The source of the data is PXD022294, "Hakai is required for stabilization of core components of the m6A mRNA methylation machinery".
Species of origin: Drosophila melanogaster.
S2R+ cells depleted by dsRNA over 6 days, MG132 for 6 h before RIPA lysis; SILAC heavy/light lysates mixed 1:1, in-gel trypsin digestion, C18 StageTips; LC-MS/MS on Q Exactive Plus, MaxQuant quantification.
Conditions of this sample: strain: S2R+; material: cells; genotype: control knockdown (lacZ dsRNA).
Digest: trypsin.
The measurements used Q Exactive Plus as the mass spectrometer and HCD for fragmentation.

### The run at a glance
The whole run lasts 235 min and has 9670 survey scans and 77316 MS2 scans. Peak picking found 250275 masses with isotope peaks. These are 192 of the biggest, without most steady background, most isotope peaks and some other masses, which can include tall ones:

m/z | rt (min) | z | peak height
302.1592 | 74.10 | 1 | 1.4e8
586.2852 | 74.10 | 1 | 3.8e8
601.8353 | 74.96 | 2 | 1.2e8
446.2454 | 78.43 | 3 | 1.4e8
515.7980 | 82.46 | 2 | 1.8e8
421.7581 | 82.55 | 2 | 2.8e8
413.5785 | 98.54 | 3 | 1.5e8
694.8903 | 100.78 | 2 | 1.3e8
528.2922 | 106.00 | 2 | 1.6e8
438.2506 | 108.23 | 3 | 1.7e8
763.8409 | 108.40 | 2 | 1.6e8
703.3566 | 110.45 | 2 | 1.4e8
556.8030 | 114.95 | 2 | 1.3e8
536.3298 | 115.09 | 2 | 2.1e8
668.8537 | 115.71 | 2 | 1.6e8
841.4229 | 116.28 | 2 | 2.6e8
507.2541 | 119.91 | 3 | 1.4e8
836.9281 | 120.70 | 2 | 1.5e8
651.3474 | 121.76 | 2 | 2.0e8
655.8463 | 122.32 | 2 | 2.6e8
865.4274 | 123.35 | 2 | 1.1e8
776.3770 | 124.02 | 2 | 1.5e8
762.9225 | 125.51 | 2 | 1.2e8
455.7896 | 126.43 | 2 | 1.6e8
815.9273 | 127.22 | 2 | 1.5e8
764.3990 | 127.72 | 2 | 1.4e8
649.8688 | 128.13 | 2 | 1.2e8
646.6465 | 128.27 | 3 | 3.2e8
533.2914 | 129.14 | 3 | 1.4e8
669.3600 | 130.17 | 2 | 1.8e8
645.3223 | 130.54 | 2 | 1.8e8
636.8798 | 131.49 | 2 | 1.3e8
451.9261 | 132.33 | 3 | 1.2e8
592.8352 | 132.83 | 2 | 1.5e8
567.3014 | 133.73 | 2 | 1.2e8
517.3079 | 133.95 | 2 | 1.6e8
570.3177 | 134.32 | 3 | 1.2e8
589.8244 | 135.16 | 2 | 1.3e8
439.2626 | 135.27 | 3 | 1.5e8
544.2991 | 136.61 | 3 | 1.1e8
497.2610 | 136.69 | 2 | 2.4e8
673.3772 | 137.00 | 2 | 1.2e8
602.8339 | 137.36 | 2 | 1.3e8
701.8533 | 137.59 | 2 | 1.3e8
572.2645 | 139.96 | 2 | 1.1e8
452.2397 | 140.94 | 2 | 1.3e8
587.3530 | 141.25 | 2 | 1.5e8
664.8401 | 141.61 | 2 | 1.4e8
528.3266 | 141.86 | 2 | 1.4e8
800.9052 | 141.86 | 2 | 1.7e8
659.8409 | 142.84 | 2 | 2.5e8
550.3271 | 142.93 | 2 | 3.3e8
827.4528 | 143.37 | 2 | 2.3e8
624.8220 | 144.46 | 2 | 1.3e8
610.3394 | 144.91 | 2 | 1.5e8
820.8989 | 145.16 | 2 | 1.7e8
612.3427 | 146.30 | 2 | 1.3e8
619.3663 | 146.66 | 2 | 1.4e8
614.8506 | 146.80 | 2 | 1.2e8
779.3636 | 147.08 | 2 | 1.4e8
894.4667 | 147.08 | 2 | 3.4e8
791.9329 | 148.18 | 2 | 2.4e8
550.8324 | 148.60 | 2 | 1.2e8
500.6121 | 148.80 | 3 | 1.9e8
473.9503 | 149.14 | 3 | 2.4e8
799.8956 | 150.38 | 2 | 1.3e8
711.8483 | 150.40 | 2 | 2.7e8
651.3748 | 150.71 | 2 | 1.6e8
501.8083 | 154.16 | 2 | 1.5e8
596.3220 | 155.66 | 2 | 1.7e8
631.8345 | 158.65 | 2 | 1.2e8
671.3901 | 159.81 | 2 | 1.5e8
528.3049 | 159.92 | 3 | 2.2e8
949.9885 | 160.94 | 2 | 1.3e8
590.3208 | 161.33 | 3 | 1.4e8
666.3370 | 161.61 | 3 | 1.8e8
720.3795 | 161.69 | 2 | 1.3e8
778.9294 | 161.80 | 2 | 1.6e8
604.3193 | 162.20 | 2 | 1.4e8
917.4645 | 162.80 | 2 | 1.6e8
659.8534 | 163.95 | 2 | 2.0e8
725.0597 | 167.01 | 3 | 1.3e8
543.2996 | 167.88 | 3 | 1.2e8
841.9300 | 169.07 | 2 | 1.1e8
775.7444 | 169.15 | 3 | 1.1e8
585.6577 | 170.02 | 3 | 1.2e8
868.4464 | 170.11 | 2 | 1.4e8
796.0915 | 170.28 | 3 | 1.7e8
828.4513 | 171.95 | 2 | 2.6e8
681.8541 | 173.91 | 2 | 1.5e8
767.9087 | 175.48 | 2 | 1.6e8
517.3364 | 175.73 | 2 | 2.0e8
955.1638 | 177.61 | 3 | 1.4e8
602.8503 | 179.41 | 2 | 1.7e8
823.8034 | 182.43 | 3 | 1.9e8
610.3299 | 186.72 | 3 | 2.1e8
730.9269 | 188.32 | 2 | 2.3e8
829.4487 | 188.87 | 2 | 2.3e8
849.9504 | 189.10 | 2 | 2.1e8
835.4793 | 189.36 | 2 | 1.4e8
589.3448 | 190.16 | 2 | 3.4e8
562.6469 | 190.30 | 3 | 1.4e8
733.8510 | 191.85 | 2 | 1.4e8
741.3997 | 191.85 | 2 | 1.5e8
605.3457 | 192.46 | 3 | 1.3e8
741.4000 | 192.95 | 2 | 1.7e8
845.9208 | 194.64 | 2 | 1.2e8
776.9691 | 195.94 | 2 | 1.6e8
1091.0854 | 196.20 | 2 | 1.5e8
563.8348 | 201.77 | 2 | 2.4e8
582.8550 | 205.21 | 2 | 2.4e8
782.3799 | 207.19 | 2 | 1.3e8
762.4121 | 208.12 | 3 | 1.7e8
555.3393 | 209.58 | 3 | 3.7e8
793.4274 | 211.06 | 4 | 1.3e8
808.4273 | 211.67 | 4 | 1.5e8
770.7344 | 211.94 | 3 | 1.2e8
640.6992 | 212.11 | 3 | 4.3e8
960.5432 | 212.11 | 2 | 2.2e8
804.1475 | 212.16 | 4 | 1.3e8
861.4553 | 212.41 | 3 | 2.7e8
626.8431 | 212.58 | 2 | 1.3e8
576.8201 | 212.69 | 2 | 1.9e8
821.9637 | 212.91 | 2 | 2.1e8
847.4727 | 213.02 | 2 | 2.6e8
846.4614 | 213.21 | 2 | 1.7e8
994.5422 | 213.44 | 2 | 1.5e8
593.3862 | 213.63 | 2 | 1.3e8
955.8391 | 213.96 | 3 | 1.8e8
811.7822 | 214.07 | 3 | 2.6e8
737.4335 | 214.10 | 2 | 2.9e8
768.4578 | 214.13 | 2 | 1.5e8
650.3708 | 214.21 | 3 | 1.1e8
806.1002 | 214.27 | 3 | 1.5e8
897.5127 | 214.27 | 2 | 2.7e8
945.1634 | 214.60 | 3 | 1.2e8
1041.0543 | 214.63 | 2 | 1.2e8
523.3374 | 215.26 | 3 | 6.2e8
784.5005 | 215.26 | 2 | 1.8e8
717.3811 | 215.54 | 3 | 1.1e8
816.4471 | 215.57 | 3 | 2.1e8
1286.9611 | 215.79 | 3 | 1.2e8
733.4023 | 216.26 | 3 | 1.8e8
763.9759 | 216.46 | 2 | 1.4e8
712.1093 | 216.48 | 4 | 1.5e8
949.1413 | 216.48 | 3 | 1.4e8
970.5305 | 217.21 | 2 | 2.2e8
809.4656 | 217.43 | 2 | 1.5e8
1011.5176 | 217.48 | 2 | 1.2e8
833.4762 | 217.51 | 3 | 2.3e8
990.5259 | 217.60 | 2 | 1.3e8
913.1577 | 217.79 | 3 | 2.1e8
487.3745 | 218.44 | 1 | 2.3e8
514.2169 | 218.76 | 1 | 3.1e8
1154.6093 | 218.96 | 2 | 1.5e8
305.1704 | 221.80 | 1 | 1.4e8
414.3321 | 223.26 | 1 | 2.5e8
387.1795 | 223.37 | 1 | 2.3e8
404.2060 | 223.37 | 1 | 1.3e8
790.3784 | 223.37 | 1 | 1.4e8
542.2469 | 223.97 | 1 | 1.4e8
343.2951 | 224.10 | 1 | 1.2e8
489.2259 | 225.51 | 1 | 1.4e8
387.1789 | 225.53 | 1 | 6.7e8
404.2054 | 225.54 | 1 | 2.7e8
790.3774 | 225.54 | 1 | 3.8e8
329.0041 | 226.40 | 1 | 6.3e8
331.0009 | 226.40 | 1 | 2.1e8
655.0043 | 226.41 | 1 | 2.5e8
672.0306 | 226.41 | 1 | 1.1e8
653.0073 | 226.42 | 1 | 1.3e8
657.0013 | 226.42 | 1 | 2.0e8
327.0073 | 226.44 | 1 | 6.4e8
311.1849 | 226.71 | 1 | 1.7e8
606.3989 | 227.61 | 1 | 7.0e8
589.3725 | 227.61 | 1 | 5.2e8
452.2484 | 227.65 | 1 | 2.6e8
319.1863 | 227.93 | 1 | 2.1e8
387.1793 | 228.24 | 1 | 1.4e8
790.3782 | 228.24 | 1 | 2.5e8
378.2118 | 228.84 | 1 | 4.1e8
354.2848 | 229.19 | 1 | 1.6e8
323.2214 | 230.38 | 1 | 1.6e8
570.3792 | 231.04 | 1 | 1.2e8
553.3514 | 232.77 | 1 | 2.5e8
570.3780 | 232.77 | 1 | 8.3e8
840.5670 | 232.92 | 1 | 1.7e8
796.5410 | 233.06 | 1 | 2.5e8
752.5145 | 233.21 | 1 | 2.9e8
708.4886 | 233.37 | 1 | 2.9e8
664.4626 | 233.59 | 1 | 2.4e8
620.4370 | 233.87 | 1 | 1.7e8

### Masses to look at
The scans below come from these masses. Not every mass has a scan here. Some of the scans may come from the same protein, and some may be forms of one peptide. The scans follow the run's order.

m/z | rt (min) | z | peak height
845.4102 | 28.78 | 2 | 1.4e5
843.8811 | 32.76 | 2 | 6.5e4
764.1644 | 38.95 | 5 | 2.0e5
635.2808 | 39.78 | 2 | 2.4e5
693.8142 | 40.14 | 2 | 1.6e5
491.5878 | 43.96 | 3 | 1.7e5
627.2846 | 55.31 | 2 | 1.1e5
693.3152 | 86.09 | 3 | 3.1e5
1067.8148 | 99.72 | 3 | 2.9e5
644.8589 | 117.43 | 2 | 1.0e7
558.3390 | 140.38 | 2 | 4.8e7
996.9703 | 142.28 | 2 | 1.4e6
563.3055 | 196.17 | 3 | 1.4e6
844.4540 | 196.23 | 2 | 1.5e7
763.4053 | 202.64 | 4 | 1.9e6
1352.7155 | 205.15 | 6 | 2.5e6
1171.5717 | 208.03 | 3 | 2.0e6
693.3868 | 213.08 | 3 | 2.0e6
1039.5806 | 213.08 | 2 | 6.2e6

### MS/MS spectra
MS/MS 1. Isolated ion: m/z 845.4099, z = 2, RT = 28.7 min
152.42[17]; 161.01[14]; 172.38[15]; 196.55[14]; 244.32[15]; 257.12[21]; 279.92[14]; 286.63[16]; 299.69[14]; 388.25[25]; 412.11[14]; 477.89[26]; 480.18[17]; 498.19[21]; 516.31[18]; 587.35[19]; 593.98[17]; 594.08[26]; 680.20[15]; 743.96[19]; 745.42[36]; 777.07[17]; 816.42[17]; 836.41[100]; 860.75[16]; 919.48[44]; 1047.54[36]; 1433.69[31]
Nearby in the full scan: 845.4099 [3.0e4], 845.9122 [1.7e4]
Fragment ions: y3+ 388.25; y4+ 516.31; y5+ 587.35; y7+ 745.42; y9+ 919.48; y10+ 1047.54; y14+ 1433.69; b2+ 257.12; b5-NH3+ 498.19; precursor-H2O++ 836.41
Peptide candidates:
1. QQGNSQQSSSAAQLQK (0.90)
From: Kismet, isoform C (kis, B7Z002)

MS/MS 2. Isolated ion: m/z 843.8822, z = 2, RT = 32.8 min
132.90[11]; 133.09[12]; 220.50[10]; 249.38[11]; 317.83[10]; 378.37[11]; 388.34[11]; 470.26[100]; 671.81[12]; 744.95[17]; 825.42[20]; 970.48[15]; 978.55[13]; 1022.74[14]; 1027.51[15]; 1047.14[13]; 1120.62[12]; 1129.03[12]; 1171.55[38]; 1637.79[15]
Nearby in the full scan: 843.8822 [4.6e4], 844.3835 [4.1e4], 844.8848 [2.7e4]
Fragment ions: y4+ 470.26; y9+ 970.48; y10+ 1027.51; y12+ 1171.55
Peptide candidates:
1. SGNEQGSGSVEGQPPEK (0.90)
From: Kismet, isoform C (kis, B7Z002)

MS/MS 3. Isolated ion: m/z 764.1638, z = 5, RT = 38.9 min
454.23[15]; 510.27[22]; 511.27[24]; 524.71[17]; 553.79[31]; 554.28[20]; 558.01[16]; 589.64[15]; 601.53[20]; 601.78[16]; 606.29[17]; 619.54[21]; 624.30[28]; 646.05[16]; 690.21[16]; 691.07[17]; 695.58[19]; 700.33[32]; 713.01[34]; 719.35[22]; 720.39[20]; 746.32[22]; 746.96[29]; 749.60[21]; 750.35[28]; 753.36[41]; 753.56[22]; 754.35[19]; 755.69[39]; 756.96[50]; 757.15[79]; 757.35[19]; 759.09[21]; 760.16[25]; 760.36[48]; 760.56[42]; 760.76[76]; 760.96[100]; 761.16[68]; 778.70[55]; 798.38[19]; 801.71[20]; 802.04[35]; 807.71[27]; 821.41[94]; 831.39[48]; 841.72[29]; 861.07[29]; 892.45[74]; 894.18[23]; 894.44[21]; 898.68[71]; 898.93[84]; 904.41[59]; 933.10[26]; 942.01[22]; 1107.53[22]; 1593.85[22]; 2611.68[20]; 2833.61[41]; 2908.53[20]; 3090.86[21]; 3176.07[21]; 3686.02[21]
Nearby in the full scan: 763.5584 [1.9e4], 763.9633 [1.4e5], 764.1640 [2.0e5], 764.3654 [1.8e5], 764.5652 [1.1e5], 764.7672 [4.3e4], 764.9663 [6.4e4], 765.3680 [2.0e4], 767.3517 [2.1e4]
Fragment ions: y9+ 821.41; y10+ 892.45; y12+ 1107.53; y12++ 554.28; y23+++ 754.35; y29+++ 933.10; b10++ 510.27; b11++ 553.79; b21+++ 713.01; b22+++ 755.69; b26+++ 861.07; y18-H2O++ 831.39; precursor-H2O^5 760.36; precursor-NH3^5 760.56; precursor-NH3^5 isotope 760.76; precursor-NH3^5 2nd isotope 760.96; precursor-NH3^5 3rd isotope 761.16
Peptide candidates:
1. SHGGRPLSNLSSTSSSSHTQQQSSAAQSQAGGNSGSSKK picked at isotope +1 (0.85)
From: Kismet, isoform C (kis, B7Z002)

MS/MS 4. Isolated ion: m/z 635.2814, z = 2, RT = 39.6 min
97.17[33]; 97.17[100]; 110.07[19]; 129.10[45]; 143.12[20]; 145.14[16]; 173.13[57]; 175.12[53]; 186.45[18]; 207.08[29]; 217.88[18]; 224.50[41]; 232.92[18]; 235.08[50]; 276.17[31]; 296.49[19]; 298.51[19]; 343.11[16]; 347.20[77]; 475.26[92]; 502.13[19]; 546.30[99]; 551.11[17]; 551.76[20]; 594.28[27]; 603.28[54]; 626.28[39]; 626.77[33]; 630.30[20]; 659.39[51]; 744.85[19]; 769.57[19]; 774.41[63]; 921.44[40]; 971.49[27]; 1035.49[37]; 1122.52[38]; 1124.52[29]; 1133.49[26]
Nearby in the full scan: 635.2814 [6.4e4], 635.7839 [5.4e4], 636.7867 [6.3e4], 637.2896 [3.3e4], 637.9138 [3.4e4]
Fragment ions: y1+ 175.12; y2+ 276.17; y3+ 347.20; y4+ 475.26; y5+ 546.30; y6+ 659.39; y7+ 774.41; y8+ 921.44; y9+ 1035.49; y10+ 1122.52; b2+ 235.08; y9-CH4SO+ 971.49; a2+ 207.08; precursor-CH4SO++ 603.28; precursor-H2O++ 626.28; precursor-NH3++ 626.77
Peptide candidates:
1. M(+15.99)SNM(+15.99)DLAQATR (0.99)
From: Kismet, isoform C (kis, B7Z002)

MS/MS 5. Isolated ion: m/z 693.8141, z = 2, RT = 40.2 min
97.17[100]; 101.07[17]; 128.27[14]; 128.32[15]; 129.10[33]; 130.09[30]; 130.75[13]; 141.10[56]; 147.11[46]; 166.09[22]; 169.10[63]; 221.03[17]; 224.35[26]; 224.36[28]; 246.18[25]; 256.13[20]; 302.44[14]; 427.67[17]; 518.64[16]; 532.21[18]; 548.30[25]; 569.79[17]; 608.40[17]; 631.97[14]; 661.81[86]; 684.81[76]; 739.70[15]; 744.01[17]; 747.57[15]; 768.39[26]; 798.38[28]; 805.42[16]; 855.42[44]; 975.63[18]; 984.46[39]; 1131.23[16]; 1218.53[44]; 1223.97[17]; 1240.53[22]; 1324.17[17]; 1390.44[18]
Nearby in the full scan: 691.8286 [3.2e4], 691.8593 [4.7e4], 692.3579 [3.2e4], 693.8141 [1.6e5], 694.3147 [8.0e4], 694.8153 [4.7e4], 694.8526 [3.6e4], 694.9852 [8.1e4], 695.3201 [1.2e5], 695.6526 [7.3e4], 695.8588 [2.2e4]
Fragment ions: y1+ 147.11; y2+ 246.18; y6+ 548.30; y8+ 768.39; y9+ 855.42; y10+ 984.46; y12+ 1218.53; b2+ 169.10; b3+ 256.13; b5+ 532.21; b13+ 1240.53; y1-H2O+ 129.10; y1-NH3+ 130.09; a2+ 141.10; precursor-CH4SO++ 661.81; precursor-H2O++ 684.81
Peptide candidates:
1. PASM(+15.99)ESGYGSSAVK (0.99)
From: Kismet, isoform C (kis, B7Z002)

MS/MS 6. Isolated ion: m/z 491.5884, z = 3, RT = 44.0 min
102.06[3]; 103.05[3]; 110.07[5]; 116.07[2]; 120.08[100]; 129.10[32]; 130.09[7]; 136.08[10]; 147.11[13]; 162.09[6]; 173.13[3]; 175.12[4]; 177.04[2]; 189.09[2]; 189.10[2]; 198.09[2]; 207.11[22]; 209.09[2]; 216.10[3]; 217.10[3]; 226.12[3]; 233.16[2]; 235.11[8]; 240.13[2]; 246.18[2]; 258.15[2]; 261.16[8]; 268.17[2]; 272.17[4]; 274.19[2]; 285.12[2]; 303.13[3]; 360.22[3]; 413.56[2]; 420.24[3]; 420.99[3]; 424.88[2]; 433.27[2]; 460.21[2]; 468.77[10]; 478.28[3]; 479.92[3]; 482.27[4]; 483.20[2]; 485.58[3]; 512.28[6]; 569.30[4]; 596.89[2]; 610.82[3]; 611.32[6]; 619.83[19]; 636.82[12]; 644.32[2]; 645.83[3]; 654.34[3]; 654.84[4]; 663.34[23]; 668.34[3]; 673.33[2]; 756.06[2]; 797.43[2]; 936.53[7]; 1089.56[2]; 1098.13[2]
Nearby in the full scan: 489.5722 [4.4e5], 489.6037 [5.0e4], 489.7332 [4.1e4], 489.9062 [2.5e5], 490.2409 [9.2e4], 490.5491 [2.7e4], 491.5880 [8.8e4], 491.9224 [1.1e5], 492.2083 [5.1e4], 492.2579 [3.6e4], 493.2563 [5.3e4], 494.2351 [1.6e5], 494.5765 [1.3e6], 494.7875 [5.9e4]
Fragment ions: y1+ 147.11; y2+ 261.16; y3+ 360.22; y7++ 420.24; y8+ 936.53; y8++ 468.77; y9++ 512.28; y10++ 569.30; y11++ 619.83; y11+++ 413.56; y12++ 663.34; b2+ 235.11; y1-H2O+ 129.10; y1-NH3+ 130.09; y11-H2O++ 610.82; y11-NH3++ 611.32; y12-H2O++ 654.34; b2-H2O+ 217.10; a2+ 207.11; precursor-H2O+++ 485.58; ST internal 189.09; TN-H2O internal 198.09; TN internal 216.10; STN-H2O internal 285.12; STN internal 303.13; imm(H) 110.07; imm(F) 120.08; y12-H2O++ isotope 654.84
Peptide candidates:
1. FSTNSPHDVKVNK (0.99)
From: Kismet, isoform C (kis, B7Z002)

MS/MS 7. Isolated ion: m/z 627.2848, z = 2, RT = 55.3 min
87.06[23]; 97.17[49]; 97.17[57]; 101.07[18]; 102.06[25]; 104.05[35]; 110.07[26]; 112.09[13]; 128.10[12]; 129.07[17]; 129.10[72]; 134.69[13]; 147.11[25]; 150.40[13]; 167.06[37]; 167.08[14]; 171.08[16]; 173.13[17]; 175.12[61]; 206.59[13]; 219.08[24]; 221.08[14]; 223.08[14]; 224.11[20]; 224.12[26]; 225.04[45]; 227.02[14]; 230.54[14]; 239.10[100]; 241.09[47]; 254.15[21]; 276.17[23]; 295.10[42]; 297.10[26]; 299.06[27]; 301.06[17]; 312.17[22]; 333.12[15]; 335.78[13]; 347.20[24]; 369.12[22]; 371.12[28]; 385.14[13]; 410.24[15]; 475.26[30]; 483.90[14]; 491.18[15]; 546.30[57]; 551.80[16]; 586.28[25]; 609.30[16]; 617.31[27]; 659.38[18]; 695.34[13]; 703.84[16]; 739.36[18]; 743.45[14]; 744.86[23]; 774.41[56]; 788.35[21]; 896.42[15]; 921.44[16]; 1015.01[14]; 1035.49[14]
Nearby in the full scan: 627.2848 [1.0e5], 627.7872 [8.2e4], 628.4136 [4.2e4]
Relative to scan 4, the neutral mass is about 15.99 Da lighter. Shared peaks include scan 4's y2+, y3+, y4+, y5+, y6+, y7+, y8+ and y9+. Moved by the same mass: that scan's b2+ to 219.08.
Fragment ions: y1+ 175.12; y2+ 276.17; y3+ 347.20; y4+ 475.26; y5+ 546.30; y6+ 659.38; y7+ 774.41; y8+ 921.44; y9+ 1035.49; b2+ 219.08; b3+ 333.12; imm(N) 87.06; imm(Q) 101.07; imm(M) 104.05; imm(R-NH3) 112.09
Peptide candidates:
1. MSNM(+15.99)DLAQATR (0.99)
From: Kismet, isoform C (kis, B7Z002)

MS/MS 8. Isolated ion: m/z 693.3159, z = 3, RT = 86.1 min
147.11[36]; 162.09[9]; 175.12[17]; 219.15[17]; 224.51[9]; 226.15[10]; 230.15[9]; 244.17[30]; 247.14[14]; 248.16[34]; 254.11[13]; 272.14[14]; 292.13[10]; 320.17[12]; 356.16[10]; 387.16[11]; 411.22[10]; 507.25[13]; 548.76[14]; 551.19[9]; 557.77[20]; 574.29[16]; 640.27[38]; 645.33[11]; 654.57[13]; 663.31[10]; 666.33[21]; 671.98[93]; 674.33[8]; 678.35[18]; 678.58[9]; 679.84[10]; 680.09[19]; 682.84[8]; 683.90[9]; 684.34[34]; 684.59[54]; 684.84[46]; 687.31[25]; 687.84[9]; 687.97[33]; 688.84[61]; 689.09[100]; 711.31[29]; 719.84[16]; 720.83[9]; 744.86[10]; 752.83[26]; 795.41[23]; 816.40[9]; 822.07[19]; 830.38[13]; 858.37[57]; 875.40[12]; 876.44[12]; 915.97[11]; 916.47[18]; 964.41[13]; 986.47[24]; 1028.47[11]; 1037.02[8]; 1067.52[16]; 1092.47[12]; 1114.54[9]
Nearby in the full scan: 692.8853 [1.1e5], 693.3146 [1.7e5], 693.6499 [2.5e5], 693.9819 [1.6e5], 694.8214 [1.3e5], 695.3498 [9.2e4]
Fragment ions: y1+ 147.11; y2+ 248.16; y3+ 411.22; y4+ 574.29; y7+ 964.41; y8+ 1092.47; y11++ 719.84; b5+ 640.27; b6+ 711.31; b6++ 356.16; b7+ 858.37; b8+ 986.47; b9++ 557.77; b12++ 752.83; y2-H2O+ 230.15; y8-CH4SO+ 1028.47; y11-CH4SO++ 687.84; b9-H2O++ 548.76; a7+ 830.38; precursor-CH4SO+++ 671.98; precursor-H2O+++ 687.31
Peptide candidates:
1. (-17.03)-QREQDAFKQQM(+15.99)DYYTK (0.99)
From: Kismet, isoform C (kis, B7Z002)

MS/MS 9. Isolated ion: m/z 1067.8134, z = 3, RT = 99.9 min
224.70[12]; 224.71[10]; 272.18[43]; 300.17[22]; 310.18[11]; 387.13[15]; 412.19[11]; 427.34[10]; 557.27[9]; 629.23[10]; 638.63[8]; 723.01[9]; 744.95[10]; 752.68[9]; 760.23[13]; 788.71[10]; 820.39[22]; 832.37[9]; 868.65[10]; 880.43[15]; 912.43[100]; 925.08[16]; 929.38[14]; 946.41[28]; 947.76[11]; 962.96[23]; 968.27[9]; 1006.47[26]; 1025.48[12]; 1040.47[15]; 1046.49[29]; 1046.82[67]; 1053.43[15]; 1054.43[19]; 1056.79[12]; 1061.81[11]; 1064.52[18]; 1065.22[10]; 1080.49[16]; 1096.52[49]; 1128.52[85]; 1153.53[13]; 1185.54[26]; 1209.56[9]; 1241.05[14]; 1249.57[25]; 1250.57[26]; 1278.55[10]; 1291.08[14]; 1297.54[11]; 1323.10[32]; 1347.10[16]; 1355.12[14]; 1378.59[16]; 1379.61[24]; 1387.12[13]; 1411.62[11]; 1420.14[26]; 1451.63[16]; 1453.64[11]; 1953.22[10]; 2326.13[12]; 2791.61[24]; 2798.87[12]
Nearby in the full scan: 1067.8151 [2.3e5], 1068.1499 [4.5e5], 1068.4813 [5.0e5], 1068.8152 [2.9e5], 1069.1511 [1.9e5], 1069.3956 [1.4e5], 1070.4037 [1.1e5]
Fragment ions: y16++ 820.39; y18++ 912.43; y19++ 962.96; y20++ 1006.47; y25++ 1323.10; y26++ 1387.12; y26+++ 925.08; y27++ 1451.63; b2+ 300.17; b4+ 557.27; b11+ 1378.59; y18-CH4SO++ 880.43; y25-CH4SO++ 1291.08; y26-CH4SO++ 1355.12; a2+ 272.18; precursor-CH4SO+++ 1046.49; precursor-H2O+++ 1061.81; precursor-CH4SO+++ isotope 1046.82
Peptide candidates:
1. WLEQMQNPM(+31.99)STPSPRPASM(+15.99)ESGYGSSAVK (0.20)
2. WLEQM(+31.99)QNPMSTPSPRPASM(+15.99)ESGYGSSAVK (0.20)
Localization is not certain.
From: Kismet, isoform C (kis, B7Z002), if the peptide is right

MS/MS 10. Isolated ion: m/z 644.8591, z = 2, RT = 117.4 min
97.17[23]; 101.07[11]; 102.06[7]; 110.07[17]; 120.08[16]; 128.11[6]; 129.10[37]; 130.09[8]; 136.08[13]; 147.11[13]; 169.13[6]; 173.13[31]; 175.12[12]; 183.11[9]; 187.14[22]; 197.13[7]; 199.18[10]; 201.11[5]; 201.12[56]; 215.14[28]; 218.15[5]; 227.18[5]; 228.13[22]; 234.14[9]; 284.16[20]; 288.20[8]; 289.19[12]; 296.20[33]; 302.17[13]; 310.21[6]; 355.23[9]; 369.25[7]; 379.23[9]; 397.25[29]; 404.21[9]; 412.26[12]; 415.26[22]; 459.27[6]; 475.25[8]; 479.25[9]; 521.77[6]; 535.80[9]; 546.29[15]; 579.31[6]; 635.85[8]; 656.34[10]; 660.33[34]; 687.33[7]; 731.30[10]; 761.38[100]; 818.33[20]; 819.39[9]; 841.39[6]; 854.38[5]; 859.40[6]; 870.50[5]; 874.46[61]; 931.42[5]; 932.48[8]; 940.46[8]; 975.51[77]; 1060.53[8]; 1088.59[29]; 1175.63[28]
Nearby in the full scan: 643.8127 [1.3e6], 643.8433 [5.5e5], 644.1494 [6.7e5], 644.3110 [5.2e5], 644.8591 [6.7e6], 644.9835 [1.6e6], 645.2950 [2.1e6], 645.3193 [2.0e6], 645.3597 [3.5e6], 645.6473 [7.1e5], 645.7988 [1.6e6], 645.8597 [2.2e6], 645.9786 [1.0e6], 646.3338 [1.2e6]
Fragment ions: y1+ 147.11; y2+ 218.15; y3+ 289.19; y4+ 404.21; y5+ 475.25; y6+ 546.29; y7+ 660.33; y8+ 761.38; y9+ 874.46; y10+ 975.51; y11+ 1088.59; y12+ 1175.63; b2+ 201.12; b4+ 415.26; y1-H2O+ 129.10; y1-NH3+ 130.09; y10-H2O++ 479.25; y11-H2O++ 535.80; y12-H2O++ 579.31; b2-H2O+ 183.11; b3-H2O+ 296.20; b4-H2O+ 397.25; a2+ 173.13; precursor-H2O++ 635.85; LT-CO internal 187.14; LT-H2O internal 197.13; LT internal 215.14; SLT-H2O internal 284.16; SLT internal 302.17
Peptide candidates:
1. ISLTITNAADAAK (0.99)
From: Kismet, isoform C (kis, B7Z002)
Probable second peptide in the scan: LNMLSPDGSC(+125.05)K, 2+, precursor 645.30. Ions: b2+ 228.13; b6+ 656.34; y6+ 731.30; y7+ 818.33; y8+ 931.42

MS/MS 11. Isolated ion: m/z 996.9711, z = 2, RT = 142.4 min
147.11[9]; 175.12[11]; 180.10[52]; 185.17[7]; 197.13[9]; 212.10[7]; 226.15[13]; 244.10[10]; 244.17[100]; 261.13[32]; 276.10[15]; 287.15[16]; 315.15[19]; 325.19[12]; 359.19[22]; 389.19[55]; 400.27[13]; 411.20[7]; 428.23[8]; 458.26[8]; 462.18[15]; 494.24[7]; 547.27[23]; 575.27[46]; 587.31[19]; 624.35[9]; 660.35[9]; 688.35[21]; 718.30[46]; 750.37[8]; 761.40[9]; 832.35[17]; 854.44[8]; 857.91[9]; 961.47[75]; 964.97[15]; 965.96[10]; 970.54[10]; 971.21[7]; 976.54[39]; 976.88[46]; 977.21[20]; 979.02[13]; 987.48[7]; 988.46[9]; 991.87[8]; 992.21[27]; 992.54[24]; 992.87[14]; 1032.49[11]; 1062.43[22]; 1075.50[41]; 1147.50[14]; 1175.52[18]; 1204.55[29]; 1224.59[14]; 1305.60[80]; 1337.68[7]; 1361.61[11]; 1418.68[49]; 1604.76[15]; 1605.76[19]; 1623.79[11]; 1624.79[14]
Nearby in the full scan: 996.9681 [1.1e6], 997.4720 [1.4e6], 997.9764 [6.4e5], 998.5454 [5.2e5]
Fragment ions: y1+ 147.11; y2+ 244.17; y3+ 359.19; y4+ 458.26; y5+ 587.31; y6+ 750.37; y8+ 961.47; y9+ 1075.50; y10+ 1204.55; y11+ 1305.60; y12+ 1418.68; y13+ 1604.76; b2+ 261.13; b3+ 389.19; b4+ 575.27; b5+ 688.35; b8+ 1032.49; y2-H2O+ 226.15; y14-H2O++ 857.91; b2-CH4SO+ 197.13; b3-CH4SO+ 325.19; b5-CH4SO+ 624.35; b7-CH4SO+ 854.44; a4+ 547.27; a5+ 660.35; precursor-CH4SO++ 964.97; precursor-NH3++ 988.46; NP internal 212.10; M(+15.99)Q internal 276.10; QW-CO internal 287.15; QW internal 315.15; QWL internal 428.23; M(+15.99)QW internal 462.18; PNYEVD internal 718.30; y13+ isotope 1605.76
Peptide candidates:
1. LM(+15.99)QWLTENPNYEVDPK (0.99)
From: Kismet, isoform C (kis, B7Z002)

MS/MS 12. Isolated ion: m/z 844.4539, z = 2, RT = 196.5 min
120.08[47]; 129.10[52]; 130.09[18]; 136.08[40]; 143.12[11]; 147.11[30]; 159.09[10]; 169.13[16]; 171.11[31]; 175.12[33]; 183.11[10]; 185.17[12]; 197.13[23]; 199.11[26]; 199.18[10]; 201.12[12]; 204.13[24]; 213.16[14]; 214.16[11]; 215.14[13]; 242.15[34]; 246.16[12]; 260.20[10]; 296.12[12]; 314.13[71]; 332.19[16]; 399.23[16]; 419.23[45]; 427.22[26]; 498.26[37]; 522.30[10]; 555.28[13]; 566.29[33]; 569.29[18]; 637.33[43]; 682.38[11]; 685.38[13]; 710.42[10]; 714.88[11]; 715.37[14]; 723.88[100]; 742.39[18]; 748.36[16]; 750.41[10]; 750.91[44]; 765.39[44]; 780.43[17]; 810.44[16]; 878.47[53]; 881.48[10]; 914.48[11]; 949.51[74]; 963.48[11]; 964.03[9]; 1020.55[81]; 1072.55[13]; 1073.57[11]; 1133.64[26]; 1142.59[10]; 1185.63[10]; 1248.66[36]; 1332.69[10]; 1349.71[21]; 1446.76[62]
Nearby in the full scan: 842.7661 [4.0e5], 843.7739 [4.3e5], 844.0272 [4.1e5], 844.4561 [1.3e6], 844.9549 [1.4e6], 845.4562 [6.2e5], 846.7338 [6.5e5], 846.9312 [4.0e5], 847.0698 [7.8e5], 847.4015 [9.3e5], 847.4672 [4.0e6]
Fragment ions: y1+ 147.11; y2+ 204.13; y3+ 332.19; y4+ 419.23; y5+ 566.29; y6+ 637.33; y7+ 765.39; y8+ 878.47; y9+ 949.51; y10+ 1020.55; y11+ 1133.64; y12+ 1248.66; y13+ 1349.71; y14+ 1446.76; y14++ 723.88; y15++ 780.43; b3+ 242.15; b6+ 555.28; b9+ 810.44; y1-H2O+ 129.10; y1-NH3+ 130.09; y7-NH3+ 748.36; y14-H2O++ 714.88; y14-NH3++ 715.37; a3+ 214.16; PT-CO internal 171.11; PT internal 199.11; PTD-H2O internal 296.12; PTD internal 314.13; LPTD internal 427.22; PTDLA internal 498.26; PTDLAA internal 569.29; imm(F) 120.08
Peptide candidates:
1. GALPTDLAALQAFSQGK (0.99)
From: Kismet, isoform C (kis, B7Z002)

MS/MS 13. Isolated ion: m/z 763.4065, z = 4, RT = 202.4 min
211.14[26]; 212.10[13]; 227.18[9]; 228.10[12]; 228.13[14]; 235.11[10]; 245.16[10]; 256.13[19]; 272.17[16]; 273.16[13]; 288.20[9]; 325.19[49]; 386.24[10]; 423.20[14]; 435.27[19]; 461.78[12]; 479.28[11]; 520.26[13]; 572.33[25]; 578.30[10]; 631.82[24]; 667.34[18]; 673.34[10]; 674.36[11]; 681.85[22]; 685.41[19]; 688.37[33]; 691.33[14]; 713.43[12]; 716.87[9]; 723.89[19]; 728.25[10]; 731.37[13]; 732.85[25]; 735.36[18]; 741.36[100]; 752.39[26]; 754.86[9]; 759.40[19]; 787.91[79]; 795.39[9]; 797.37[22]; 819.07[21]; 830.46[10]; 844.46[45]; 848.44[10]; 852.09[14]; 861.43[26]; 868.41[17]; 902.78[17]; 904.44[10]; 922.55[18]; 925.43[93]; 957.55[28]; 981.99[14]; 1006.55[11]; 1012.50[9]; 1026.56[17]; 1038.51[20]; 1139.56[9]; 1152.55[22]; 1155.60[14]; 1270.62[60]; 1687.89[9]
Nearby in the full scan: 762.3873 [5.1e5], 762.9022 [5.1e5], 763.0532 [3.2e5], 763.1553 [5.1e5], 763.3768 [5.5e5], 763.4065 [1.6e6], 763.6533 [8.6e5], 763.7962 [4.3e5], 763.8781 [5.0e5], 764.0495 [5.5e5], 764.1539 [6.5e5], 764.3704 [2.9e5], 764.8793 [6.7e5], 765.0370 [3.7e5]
Fragment ions: y7+ 797.37; y8+ 868.41; y9+ 925.43; y10+ 1038.51; y11+ 1152.55; y13++ 681.85; b4+ 423.20; b4++ 212.10; b5+ 520.26; b12++ 631.82; b13++ 688.37; b14++ 723.89; b15++ 759.40; b16++ 787.91; b17+ 1687.89; b17++ 844.46; b20++ 1006.55; y9-CH4SO+ 861.43; y13-NH3++ 673.34; PLN internal 325.19
Peptide candidates:
1. GDLHPTKEELAALAAGLPLNLGASM(+15.99)SSIEK picked at isotope +1 (0.90)
From: Kismet, isoform C (kis, B7Z002)

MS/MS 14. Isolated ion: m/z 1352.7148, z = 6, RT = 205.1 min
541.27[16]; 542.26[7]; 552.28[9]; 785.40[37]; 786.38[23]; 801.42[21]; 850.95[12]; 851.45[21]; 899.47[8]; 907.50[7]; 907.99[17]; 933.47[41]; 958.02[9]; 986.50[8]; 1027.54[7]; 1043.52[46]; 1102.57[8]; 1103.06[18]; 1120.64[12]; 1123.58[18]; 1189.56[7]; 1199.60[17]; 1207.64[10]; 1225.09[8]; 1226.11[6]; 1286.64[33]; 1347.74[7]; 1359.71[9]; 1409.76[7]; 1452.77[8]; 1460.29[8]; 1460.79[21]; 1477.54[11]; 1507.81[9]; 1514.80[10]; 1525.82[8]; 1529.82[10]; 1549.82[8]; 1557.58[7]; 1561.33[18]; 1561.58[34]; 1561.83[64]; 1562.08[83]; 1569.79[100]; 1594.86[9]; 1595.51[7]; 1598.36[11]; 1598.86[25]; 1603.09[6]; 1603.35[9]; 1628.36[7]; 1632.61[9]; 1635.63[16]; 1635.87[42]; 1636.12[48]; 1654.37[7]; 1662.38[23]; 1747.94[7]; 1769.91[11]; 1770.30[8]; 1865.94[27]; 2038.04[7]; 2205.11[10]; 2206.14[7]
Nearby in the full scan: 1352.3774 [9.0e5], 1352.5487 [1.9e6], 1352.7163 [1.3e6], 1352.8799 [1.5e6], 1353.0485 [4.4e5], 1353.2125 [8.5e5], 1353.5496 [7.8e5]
Fragment ions: none made
Peptide candidates: no reliable match

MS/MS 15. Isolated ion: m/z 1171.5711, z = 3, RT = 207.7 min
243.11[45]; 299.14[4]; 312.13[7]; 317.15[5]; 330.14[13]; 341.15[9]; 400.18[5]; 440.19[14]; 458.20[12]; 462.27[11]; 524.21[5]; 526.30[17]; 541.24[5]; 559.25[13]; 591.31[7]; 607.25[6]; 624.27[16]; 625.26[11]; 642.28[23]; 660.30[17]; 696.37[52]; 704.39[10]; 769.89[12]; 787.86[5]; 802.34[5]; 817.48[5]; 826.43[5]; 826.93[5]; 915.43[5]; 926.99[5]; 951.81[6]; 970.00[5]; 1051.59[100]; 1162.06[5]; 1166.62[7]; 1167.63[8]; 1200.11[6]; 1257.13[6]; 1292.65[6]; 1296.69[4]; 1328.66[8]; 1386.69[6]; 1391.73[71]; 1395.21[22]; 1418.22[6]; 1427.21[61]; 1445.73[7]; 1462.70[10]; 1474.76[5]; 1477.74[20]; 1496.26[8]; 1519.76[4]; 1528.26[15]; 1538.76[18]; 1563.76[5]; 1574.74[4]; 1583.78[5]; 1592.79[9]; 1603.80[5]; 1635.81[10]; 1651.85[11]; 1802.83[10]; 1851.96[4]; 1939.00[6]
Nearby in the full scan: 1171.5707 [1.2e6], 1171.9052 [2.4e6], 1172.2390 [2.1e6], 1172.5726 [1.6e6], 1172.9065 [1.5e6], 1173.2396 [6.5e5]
Fragment ions: y4+ 462.27; y5+ 591.31; y6+ 704.39; y7+ 817.48; y9+ 1051.59; y9++ 526.30; y10+ 1166.62; y13+ 1391.73; y13++ 696.37; y14+ 1538.76; y14++ 769.89; y15+ 1651.85; y15++ 826.43; y17+ 1851.96; y18+ 1939.00; y18++ 970.00; y23++ 1257.13; y24++ 1292.65; y27++ 1427.21; y28++ 1477.74; y29++ 1528.26; y31++ 1635.81; b2+ 243.11; b3+ 330.14; b4+ 458.20; b5+ 559.25; b6+ 660.30; y14-CH4SO+ 1474.76; y27-CH4SO++ 1395.21; y27-H2O++ 1418.22; y28-CH4SO++ 1445.73; y29-CH4SO++ 1496.26; y29-NH3++ 1519.76; y30-NH3++ 1583.78; y31-CH4SO++ 1603.80; b3-H2O+ 312.13; b4-H2O+ 440.19; b5-H2O+ 541.24; b6-H2O+ 642.28; SQT-H2O internal 299.14; SQT internal 317.15; PGAD internal 341.15; y15++ isotope 826.93; y10+ isotope 1167.63
Peptide candidates:
1. NQSQTTPTAADM(+15.99)AQLSSLLM(+15.99)PGADPHLLESLSR (0.99)
From: Kismet, isoform C (kis, B7Z002)

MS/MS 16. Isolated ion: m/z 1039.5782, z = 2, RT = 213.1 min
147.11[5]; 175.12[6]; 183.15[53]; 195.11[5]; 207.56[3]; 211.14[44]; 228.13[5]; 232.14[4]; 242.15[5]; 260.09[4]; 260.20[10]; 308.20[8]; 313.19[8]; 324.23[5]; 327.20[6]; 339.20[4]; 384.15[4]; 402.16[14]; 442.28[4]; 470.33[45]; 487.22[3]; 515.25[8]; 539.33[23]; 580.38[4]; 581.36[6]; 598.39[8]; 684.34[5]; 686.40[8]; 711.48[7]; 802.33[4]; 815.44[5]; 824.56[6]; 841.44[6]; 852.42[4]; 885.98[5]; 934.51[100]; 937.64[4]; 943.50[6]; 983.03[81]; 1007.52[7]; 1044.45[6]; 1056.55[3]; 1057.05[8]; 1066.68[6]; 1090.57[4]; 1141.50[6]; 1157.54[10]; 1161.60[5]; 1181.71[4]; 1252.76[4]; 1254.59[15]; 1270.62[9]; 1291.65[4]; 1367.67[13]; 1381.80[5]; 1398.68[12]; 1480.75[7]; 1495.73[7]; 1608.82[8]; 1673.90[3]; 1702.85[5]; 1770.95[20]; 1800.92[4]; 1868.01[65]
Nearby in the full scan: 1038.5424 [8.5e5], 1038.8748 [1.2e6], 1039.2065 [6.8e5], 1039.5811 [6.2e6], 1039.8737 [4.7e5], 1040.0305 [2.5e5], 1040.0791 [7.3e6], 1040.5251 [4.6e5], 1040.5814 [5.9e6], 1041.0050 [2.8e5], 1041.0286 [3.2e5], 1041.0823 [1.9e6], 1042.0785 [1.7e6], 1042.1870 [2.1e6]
Fragment ions: y1+ 147.11; y2+ 260.20; y4+ 470.33; y5+ 598.39; y6+ 711.48; y7+ 824.56; y8+ 937.64; y9+ 1066.68; y10+ 1181.71; y11+ 1252.76; y12+ 1381.80; y14+ 1673.90; y15+ 1770.95; y15++ 885.98; y16+ 1868.01; y16++ 934.51; y17++ 983.03; b2+ 211.14; b3+ 308.20; b10+ 1141.50; b11+ 1254.59; b12+ 1367.67; b13+ 1480.75; b14+ 1608.82; y5-NH3+ 581.36; a2+ 183.15; PP internal 195.11; IQ internal 242.15; PIL internal 324.23; IQP internal 339.20; PPYE internal 487.22
Peptide candidates:
1. LPPPYEEADELIIQPILK (0.99)
From: Kismet, isoform C (kis, B7Z002)

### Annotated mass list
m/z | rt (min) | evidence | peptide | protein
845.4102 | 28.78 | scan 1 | QQGNSQQSSSAAQLQK | kis
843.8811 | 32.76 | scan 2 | SGNEQGSGSVEGQPPEK | kis
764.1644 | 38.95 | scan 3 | SHGGRPLSNLSSTSSSSHTQQQSSAAQSQAGGNSGSSKK picked at isotope +1 | kis
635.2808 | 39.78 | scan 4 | M(+15.99)SNM(+15.99)DLAQATR | kis
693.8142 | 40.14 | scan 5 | PASM(+15.99)ESGYGSSAVK | kis
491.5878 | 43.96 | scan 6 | FSTNSPHDVKVNK | kis
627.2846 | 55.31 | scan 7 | MSNM(+15.99)DLAQATR | kis
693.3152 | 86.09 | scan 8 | (-17.03)-QREQDAFKQQM(+15.99)DYYTK | kis
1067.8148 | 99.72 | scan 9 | WLEQMQNPM(+31.99)STPSPRPASM(+15.99)ESGYGSSAVK (only a guess) | kis, if the peptide is right
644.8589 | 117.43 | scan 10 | ISLTITNAADAAK | kis
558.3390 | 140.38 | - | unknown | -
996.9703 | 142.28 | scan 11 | LM(+15.99)QWLTENPNYEVDPK | kis
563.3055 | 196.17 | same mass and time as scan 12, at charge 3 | GALPTDLAALQAFSQGK | kis
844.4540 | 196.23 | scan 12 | GALPTDLAALQAFSQGK | kis
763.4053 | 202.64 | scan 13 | GDLHPTKEELAALAAGLPLNLGASM(+15.99)SSIEK picked at isotope +1 | kis
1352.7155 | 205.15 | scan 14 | unknown | -
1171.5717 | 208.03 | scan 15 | NQSQTTPTAADM(+15.99)AQLSSLLM(+15.99)PGADPHLLESLSR | kis
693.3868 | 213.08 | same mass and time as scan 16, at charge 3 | LPPPYEEADELIIQPILK | kis
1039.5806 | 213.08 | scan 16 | LPPPYEEADELIIQPILK | kis

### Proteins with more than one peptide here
- Scans 1, 2, 3, 4, 5, 6, 7, 8, 10, 11, 12, 13, 15 and 16: 13 peptides of Kismet, isoform C (kis, B7Z002). These scans cover residues 4481-4493, 4530-4545, 4596-4611, 4627-4679, 4986-5029, 5081-5097, 5195-5210, 5266-5295, 5377-5407 and 5467-5483 of its 5517 residues. Scan 9 may belong here too.